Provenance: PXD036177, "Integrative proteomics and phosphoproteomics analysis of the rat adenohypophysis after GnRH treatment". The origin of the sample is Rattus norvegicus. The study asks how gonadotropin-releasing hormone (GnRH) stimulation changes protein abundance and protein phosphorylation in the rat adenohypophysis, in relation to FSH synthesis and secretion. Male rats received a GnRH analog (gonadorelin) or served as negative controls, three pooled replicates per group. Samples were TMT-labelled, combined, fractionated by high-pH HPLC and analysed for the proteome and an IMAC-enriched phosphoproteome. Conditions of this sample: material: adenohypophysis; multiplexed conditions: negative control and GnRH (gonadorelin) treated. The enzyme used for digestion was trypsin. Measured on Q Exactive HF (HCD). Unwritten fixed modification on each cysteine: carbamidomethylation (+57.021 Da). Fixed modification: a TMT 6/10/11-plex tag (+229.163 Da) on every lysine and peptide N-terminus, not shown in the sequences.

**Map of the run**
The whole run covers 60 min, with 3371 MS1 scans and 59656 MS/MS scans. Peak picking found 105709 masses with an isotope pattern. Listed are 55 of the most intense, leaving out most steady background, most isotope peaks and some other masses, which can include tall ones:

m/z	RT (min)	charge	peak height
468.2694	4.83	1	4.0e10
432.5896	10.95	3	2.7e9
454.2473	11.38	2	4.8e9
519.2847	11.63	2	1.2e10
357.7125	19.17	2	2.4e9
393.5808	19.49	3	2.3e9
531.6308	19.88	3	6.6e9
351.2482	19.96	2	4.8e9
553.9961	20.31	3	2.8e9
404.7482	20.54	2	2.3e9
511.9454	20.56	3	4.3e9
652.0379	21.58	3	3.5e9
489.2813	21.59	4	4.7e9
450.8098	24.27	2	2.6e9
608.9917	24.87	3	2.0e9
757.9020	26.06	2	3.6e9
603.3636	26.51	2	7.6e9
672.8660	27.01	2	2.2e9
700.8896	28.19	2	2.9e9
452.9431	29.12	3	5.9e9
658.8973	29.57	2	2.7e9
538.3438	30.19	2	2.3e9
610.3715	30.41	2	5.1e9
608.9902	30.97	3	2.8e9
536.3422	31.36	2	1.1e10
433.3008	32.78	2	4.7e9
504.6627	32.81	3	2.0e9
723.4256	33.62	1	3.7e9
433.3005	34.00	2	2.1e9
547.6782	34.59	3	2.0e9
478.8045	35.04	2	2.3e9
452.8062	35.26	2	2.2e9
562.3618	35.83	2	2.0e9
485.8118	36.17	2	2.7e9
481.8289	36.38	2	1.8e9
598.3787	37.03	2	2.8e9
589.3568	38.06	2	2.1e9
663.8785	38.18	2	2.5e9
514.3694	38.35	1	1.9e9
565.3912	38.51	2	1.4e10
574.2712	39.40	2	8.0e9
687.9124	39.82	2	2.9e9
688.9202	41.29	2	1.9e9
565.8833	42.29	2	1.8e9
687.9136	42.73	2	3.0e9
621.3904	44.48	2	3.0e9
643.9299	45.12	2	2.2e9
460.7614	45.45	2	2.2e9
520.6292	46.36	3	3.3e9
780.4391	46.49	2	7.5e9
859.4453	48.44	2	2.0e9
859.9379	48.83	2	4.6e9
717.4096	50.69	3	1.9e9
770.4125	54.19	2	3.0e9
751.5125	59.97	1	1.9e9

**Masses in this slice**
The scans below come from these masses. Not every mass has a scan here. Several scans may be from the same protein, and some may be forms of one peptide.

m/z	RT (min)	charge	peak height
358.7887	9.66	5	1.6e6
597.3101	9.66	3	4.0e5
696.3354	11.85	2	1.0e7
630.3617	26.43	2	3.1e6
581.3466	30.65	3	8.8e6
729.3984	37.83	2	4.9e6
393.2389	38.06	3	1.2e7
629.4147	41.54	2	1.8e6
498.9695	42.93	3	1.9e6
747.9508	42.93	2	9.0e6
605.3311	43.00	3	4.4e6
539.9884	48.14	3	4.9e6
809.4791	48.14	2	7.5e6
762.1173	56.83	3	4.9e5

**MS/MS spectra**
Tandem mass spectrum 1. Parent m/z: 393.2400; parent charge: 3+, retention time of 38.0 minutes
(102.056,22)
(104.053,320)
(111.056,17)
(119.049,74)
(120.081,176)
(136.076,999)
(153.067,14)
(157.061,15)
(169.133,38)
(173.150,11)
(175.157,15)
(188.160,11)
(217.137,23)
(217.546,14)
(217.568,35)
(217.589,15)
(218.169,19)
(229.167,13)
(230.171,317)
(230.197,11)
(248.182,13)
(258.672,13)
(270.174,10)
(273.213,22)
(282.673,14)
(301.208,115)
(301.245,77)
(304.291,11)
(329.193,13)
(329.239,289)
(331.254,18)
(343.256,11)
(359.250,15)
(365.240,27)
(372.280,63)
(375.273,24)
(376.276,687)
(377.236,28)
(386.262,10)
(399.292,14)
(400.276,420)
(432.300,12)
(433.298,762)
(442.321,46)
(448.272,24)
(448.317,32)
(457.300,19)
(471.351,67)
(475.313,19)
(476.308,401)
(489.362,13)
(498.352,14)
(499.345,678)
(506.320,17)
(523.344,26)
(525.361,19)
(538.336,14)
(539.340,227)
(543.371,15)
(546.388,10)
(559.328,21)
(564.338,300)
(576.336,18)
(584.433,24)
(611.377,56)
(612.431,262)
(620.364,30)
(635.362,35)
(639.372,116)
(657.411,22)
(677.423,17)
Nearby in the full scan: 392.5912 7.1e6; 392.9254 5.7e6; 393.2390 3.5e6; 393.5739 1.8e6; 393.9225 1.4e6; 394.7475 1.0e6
Leading candidate: VGIDGMK (0.65)
Source protein: FYVE, RhoGEF and PH domain-containing protein 4 (Fgd4, O88387), if the peptide is right
Assigned peaks:
104.053: M immonium
230.171: cleaved tag
282.673: y3^2+
301.245: a1
329.239: b1
359.250: y1-NH3
376.276: y1
386.262: b2
471.351: a3
499.345: b3
564.338: y3

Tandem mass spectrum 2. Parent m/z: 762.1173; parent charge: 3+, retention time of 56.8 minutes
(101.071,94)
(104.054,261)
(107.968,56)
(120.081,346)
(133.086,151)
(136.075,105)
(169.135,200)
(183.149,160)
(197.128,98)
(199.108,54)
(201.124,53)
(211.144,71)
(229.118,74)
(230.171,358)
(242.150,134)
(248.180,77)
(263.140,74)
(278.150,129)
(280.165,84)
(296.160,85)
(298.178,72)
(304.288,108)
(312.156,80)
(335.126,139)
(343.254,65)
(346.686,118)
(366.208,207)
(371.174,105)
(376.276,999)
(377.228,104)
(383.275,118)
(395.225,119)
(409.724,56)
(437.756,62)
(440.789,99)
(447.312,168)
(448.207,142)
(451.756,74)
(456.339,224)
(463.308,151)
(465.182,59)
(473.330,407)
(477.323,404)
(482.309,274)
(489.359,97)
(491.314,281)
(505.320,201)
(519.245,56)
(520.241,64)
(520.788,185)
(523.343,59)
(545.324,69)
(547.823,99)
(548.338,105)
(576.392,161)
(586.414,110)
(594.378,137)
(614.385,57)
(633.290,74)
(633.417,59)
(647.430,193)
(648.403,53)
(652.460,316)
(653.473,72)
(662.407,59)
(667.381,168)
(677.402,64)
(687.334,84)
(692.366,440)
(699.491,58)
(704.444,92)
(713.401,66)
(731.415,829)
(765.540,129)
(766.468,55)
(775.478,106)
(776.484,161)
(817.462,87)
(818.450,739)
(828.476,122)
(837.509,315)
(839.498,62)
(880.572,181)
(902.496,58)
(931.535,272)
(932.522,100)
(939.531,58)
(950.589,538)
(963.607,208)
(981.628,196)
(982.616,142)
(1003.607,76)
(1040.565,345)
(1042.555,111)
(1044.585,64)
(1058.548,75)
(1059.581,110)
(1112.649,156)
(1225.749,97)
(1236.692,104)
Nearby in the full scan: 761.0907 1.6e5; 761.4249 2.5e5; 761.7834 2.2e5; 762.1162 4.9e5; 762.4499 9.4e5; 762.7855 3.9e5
Leading candidate: LLPVIDTMLQLSPEEK (0.99)
Source protein: GRIP and coiled-coil domain-containing protein 2 (Gcc2, D3ZZL9)
Assigned peaks:
101.071: Q immonium
104.054: M immonium
230.171: cleaved tag
280.165: LSP-H2O internal
298.178: LSP internal
343.254: b1
366.208: y4^2+
376.276: y1
409.724: y5^2+
456.339: b2
505.320: y2
652.460: b4
713.401: y4-H2O
731.415: y4
765.540: b5
818.450: y5
880.572: b6
931.535: y6
963.607: b7-H2O
981.628: b7
1042.555: y7-NH3
1059.581: y7
1112.649: b8
1225.749: b9

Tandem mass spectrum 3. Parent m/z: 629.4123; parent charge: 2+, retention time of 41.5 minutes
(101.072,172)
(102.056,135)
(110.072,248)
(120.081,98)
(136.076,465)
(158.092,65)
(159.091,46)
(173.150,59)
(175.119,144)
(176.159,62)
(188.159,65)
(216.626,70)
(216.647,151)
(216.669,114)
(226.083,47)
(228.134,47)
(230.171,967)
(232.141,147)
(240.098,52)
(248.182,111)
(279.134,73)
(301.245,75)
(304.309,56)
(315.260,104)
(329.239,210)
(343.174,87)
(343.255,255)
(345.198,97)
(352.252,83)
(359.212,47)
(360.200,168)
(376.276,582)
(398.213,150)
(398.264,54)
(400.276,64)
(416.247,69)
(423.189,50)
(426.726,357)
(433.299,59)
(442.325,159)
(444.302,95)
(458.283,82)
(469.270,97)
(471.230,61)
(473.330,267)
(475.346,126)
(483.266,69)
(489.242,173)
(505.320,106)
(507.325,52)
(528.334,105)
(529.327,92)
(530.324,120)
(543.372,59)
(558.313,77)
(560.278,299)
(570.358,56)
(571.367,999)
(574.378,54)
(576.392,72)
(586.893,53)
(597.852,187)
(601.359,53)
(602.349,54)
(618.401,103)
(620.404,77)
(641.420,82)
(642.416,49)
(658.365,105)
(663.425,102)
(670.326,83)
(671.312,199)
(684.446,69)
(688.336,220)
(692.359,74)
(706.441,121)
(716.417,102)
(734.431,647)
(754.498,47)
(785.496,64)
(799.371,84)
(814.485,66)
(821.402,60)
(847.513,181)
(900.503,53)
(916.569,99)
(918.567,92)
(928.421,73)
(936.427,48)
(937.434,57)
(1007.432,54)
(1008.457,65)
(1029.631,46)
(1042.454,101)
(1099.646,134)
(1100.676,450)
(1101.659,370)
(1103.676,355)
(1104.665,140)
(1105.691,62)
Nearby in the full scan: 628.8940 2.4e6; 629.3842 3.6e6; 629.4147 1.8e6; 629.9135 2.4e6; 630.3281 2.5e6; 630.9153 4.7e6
Leading candidate: DLLLTPK (0.85) or DLILTPK (0.10)
Source protein: Unconventional myosin-Ie (Myo1e, Q63356)
Assigned peaks, taking the likeliest candidate:
230.171: cleaved tag
345.198: b1
376.276: y1
458.283: b2
473.330: y2
543.372: a3
571.367: b3
574.378: y3
620.404: prec-H2O^2+
684.446: b4
785.496: b5

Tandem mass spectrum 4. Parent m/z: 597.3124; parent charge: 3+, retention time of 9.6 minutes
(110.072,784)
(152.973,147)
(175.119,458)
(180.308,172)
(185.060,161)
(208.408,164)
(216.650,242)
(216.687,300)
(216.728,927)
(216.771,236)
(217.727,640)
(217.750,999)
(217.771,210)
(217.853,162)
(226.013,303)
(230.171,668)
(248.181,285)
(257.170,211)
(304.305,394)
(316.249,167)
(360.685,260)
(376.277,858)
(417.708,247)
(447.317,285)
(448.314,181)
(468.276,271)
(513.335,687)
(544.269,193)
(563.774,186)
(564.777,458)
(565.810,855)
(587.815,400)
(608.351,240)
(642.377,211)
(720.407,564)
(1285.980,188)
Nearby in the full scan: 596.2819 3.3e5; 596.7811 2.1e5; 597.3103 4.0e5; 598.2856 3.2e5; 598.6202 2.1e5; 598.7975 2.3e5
Leading candidate: THHDNWQEHK (0.99)
Source protein: Proteasome activator complex subunit 4 (Psme4, A0A0G2KAX0)
Assigned peaks:
110.072: H immonium
230.171: cleaved tag
257.170: y2^2+
360.685: b4^2+
376.277: y1
417.708: b5^2+
468.276: b2
513.335: y2
642.377: y3

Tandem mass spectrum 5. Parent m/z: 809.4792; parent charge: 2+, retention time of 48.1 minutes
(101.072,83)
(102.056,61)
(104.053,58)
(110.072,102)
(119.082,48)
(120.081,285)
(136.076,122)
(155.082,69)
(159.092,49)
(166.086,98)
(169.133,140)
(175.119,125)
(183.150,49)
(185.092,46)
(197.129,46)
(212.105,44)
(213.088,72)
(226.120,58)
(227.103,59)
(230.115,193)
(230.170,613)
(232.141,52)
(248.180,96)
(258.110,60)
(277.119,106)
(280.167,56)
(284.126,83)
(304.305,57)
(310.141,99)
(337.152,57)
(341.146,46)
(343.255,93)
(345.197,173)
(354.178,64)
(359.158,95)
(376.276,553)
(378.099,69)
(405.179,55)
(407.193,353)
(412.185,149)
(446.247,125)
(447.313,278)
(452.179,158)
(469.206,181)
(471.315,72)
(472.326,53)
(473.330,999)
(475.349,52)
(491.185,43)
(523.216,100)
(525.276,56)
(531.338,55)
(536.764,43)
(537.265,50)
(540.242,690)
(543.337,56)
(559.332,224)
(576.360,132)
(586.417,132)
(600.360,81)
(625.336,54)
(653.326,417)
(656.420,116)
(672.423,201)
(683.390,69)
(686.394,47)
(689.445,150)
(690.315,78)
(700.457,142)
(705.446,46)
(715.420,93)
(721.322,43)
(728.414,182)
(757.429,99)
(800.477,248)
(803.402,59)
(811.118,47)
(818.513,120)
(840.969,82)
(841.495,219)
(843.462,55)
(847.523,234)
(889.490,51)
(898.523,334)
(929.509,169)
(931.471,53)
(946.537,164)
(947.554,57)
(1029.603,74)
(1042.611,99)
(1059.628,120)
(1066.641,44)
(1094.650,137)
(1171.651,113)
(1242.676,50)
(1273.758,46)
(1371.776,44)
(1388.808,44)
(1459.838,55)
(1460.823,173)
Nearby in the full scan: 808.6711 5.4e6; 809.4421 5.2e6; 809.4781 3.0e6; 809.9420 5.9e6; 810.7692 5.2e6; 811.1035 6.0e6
Leading candidate: DTLLQELEAK (0.99)
Source protein: GRIP and coiled-coil domain-containing protein 2 (Gcc2, D3ZZL9)
Assigned peaks:
101.072: Q immonium
102.056: E immonium
230.170: cleaved tag
345.197: b1
376.276: y1
446.247: b2
447.313: y2
531.338: a3
559.332: b3
576.360: y3
672.423: b4
689.445: y4
800.477: b5
929.509: b6
946.537: y6
1042.611: b7
1059.628: y7
1171.651: b8
1242.676: b9
1273.758: y9

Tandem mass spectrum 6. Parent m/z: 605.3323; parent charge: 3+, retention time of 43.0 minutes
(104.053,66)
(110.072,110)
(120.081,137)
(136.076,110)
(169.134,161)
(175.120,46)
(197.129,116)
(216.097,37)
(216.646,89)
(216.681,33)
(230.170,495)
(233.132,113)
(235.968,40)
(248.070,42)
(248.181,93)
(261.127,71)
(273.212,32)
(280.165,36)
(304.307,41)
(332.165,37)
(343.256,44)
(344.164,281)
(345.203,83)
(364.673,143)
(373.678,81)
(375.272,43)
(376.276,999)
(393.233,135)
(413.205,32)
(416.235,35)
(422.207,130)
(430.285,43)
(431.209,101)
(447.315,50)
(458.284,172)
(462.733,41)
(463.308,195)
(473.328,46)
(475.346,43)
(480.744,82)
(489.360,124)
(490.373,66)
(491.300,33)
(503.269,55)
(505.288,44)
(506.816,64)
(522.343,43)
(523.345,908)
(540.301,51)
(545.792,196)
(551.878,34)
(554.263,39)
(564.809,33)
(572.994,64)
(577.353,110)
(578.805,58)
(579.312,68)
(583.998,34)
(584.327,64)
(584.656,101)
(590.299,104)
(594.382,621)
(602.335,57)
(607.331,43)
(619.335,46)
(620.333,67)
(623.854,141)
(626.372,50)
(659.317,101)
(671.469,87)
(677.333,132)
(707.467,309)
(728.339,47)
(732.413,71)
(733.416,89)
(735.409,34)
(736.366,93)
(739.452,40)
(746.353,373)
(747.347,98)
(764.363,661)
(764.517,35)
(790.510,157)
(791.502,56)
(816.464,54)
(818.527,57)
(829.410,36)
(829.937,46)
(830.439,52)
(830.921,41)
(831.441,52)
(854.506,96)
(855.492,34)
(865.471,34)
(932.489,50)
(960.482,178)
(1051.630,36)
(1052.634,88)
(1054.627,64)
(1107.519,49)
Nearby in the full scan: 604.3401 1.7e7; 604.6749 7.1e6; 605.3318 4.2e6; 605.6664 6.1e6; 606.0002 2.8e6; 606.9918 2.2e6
Leading candidate: DASSSSPVM(ox)LAFK (0.99)
Source protein: Translin-associated protein X (Tsnax, Q9JHB5)
Assigned peaks:
104.053: M immonium
120.081: F immonium
169.134: PV-CO internal
197.129: PV internal
230.170: cleaved tag
233.132: M(ox)L-CO internal
261.127: M(ox)L internal
332.165: M(ox)LA internal
344.164: PVM(ox) internal
376.276: y1
416.235: b2
503.269: b3
523.345: y2
577.353: y3-NH3
583.998: prec-CH4SO^3+
584.327: prec-CH4SO^3+ 13C
584.656: prec-CH4SO^3+ 13C2
590.299: b4
594.382: y3
659.317: b5-H2O
677.333: b5
707.467: y4
736.366: a6
746.353: b6-H2O
764.363: b6
854.506: y5
932.489: a8
960.482: b8
1107.519: b9

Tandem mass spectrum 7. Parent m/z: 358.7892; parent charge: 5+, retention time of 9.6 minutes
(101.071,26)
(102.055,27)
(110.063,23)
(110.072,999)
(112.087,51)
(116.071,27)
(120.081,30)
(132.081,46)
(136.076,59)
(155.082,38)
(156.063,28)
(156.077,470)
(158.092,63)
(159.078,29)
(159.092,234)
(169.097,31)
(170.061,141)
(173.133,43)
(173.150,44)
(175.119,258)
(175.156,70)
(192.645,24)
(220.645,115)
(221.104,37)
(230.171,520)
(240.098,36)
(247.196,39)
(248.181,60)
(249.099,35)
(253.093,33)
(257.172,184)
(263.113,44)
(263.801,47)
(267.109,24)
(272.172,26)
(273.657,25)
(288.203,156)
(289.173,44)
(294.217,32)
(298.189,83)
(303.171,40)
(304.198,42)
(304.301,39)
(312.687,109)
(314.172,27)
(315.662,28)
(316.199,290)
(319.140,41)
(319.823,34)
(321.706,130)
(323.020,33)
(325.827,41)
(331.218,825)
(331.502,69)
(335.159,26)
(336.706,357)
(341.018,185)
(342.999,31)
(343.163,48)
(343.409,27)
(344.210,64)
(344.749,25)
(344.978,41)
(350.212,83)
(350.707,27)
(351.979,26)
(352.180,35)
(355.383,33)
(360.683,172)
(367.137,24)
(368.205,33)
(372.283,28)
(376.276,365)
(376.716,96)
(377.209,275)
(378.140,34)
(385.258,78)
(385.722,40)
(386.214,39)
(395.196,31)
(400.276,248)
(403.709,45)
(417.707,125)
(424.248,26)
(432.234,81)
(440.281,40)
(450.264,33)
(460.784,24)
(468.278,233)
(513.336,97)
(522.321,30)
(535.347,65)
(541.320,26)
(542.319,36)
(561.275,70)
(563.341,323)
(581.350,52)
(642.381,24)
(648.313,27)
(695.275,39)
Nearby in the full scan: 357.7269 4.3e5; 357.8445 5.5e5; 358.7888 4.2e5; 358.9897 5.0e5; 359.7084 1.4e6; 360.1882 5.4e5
The same neutral mass as scan 4, at another charge and at about the same time. The peaks in common include scan 4's b2, b4^2+, b5^2+, y1, y2, y2^2+ and y3.
Leading candidate: THHDNWQEHK (0.99)
Source protein: Proteasome activator complex subunit 4 (Psme4, A0A0G2KAX0)
Assigned peaks:
101.071: Q immonium
102.055: E immonium
110.072: H immonium
159.092: W immonium
230.171: cleaved tag
257.172: y2^2+
303.171: b3^2+
312.687: y3-H2O^2+
331.218: b1
355.383: prec-NH3^5+
360.683: b4^2+
367.137: HDN internal
376.276: y1
376.716: y4-H2O^2+
377.209: y4-NH3^2+
385.722: y4^2+
417.707: b5^2+
440.281: a2
450.264: b2-H2O
468.278: b2
513.336: y2
642.381: y3

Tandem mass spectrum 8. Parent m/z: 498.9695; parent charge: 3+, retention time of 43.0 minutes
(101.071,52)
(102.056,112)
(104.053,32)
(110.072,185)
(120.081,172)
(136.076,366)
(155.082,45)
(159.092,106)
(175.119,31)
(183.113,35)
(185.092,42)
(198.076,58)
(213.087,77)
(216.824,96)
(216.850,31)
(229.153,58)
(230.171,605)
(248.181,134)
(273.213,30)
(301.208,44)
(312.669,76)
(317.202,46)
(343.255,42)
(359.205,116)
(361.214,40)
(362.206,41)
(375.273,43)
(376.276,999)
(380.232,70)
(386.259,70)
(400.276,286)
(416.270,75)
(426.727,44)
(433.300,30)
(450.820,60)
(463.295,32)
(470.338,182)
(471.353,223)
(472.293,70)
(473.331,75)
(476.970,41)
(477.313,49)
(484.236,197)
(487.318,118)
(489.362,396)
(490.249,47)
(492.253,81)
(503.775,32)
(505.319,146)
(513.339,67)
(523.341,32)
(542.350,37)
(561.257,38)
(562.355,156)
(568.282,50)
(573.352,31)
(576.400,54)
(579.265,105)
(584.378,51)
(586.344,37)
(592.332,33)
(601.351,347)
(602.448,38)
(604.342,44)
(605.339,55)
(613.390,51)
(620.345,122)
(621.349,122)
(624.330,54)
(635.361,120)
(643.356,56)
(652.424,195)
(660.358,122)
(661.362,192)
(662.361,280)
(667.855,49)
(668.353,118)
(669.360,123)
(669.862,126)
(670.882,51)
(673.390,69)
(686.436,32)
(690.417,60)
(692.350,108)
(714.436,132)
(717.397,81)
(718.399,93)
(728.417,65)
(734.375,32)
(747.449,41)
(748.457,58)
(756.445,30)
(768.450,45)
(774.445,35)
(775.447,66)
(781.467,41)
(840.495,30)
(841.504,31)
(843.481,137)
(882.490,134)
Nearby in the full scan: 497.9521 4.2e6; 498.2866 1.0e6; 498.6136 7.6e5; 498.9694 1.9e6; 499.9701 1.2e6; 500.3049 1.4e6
Leading candidate: SVANLEYLK (0.99)
Source protein: GRIP and coiled-coil domain-containing protein 2 (Gcc2, D3ZZL9)
Assigned peaks:
102.056: E immonium
136.076: Y immonium
230.171: cleaved tag
317.202: b1
376.276: y1
416.270: b2
471.353: y2-H2O
489.362: y2
601.351: b4
652.424: y3
686.436: a5
714.436: b5
781.467: y4
843.481: b6

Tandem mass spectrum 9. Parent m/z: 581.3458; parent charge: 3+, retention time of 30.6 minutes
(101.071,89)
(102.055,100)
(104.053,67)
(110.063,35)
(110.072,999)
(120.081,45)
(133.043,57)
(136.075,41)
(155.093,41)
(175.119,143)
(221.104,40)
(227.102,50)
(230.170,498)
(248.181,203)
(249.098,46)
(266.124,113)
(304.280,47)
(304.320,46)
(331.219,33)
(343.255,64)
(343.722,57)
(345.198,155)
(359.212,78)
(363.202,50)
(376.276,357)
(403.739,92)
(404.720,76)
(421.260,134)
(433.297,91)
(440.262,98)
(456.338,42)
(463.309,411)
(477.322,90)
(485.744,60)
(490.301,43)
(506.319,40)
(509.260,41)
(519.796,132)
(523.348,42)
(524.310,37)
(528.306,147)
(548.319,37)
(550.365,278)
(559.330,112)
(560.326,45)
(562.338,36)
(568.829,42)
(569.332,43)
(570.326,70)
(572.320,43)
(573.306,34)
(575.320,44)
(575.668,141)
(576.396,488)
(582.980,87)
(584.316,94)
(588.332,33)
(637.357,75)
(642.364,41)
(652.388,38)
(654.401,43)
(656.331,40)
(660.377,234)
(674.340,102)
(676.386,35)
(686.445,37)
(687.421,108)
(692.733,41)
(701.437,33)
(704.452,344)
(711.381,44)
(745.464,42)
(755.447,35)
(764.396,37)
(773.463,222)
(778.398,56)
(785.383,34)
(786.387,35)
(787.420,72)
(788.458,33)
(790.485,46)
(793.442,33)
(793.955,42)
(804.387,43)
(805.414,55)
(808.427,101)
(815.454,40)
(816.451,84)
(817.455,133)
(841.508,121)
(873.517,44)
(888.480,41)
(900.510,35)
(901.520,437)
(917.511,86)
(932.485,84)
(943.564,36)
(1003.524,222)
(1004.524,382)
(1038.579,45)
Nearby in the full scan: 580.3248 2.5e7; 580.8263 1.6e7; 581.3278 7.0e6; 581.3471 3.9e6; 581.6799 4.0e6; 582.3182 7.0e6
Leading candidate: TVETLQHQLSK (0.99)
Source protein: GRIP and coiled-coil domain-containing protein 2 (Gcc2, D3ZZL9)
Assigned peaks:
101.071: Q immonium
102.055: E immonium
110.072: H immonium
230.170: cleaved tag
266.124: QH internal
331.219: b1
343.722: y4-H2O^2+
376.276: y1
421.260: y5^2+
463.309: y2
519.796: b7^2+
559.330: b3
575.668: prec-NH3^3+
576.396: y3
642.364: b4-H2O
660.377: b4
686.445: y4-H2O
687.421: y4-NH3
704.452: y4
745.464: a5
755.447: b5-H2O
773.463: b5
841.508: y5
901.520: b6
1038.579: b7

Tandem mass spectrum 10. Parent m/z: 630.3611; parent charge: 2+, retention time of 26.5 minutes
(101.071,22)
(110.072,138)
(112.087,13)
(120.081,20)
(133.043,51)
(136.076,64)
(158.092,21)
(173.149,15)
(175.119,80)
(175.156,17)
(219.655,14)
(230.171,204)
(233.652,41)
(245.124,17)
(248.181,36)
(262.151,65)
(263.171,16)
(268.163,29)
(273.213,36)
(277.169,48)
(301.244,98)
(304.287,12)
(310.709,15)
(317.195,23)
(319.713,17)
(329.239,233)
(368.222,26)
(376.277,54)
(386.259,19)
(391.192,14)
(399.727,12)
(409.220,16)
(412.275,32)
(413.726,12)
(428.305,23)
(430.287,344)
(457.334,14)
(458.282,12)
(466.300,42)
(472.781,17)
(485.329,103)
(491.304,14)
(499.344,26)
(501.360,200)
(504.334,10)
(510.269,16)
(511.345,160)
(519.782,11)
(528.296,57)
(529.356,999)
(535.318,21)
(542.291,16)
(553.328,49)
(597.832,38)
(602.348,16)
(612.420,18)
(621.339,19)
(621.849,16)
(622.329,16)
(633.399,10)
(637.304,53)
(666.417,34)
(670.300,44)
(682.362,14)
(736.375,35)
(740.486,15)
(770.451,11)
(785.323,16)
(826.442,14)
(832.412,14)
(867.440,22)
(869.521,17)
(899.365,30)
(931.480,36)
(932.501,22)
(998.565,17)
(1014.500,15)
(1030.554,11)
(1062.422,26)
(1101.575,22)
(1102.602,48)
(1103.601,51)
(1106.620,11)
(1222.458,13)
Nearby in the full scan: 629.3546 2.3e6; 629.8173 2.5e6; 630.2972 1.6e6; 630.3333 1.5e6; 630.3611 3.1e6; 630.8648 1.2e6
Leading candidate: VVALQEESR (0.99)
Source protein: GRIP and coiled-coil domain-containing protein 2 (Gcc2, D3ZZL9)
Assigned peaks:
101.071: Q immonium
112.087: R-NH3 immonium
158.092: y1-NH3
175.119: y1
230.171: cleaved tag
245.124: y2-NH3
262.151: y2
301.244: a1
329.239: b1
391.192: y3
428.305: b2
499.344: b3
612.420: b4
621.849: prec-NH3^2+
740.486: b5
832.412: y7
869.521: b6
931.480: y8
998.565: b7
Likely interfering peptide: VHSLCYNDCTFSR (3+, m/z 629.96): y3 409.220, b3 553.328, y6 785.323, b5 826.442, y7 899.365, y8 1062.422, y9 1222.458

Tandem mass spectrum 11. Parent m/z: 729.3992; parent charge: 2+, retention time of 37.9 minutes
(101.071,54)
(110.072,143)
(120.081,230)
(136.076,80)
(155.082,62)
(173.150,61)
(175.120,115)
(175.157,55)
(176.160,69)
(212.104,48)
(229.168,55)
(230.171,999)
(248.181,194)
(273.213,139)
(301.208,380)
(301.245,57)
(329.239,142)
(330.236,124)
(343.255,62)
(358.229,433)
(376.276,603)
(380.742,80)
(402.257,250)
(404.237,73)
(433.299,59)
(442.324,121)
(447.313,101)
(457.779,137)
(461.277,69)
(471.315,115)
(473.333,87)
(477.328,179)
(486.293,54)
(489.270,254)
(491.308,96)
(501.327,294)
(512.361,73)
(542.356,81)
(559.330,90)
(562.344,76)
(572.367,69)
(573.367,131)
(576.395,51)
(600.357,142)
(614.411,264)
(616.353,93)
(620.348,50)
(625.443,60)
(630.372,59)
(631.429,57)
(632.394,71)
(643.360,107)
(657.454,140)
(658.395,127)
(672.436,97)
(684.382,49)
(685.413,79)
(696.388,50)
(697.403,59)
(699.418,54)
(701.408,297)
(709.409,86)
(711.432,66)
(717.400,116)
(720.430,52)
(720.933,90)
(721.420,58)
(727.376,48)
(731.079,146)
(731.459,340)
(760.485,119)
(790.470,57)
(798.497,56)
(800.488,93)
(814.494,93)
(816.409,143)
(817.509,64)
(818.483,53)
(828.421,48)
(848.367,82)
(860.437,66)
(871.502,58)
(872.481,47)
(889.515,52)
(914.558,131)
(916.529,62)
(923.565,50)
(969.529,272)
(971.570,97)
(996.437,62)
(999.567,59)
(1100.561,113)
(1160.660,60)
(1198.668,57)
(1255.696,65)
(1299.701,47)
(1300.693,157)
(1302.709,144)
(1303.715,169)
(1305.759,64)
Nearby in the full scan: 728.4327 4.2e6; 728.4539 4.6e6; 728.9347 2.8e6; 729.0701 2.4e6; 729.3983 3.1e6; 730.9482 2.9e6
Leading candidate: QMPYFGEK (0.99)
Source protein: Unconventional myosin-Ie (Myo1e, Q63356)
Assigned peaks:
101.071: Q immonium
120.081: F immonium
136.076: Y immonium
230.171: cleaved tag
330.236: a1
358.229: b1
376.276: y1
461.277: a2
489.270: b2
562.344: y3
709.409: y4
872.481: y5
969.529: y6
1100.561: y7

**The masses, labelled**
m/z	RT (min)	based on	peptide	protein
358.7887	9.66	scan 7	THHDNWQEHK	Psme4
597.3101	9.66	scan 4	THHDNWQEHK	Psme4
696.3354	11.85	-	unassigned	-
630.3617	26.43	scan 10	VVALQEESR	Gcc2
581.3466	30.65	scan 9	TVETLQHQLSK	Gcc2
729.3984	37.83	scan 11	QMPYFGEK	Myo1e
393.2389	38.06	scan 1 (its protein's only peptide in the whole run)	VGIDGMK (uncertain)	Fgd4, if the peptide is right (rests on one peptide)
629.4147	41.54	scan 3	DLLLTPK	Myo1e
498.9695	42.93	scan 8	SVANLEYLK	Gcc2
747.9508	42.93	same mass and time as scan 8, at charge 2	SVANLEYLK	Gcc2
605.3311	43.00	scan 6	DASSSSPVM(ox)LAFK	Tsnax
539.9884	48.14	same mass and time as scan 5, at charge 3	DTLLQELEAK	Gcc2
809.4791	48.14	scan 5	DTLLQELEAK	Gcc2
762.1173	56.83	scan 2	LLPVIDTMLQLSPEEK	Gcc2

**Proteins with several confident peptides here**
- Scans 2, 5, 8, 9 and 10: 5 peptides of GRIP and coiled-coil domain-containing protein 2 (Gcc2, D3ZZL9). These scans cover residues 573-582, 1290-1298, 1448-1458, 1607-1615 and 1633-1648 of its 1679 residues.
- Scans 3 and 11: 2 peptides of Unconventional myosin-Ie (Myo1e, Q63356). These scans cover residues 64-71 and 783-789 of its 1107 residues.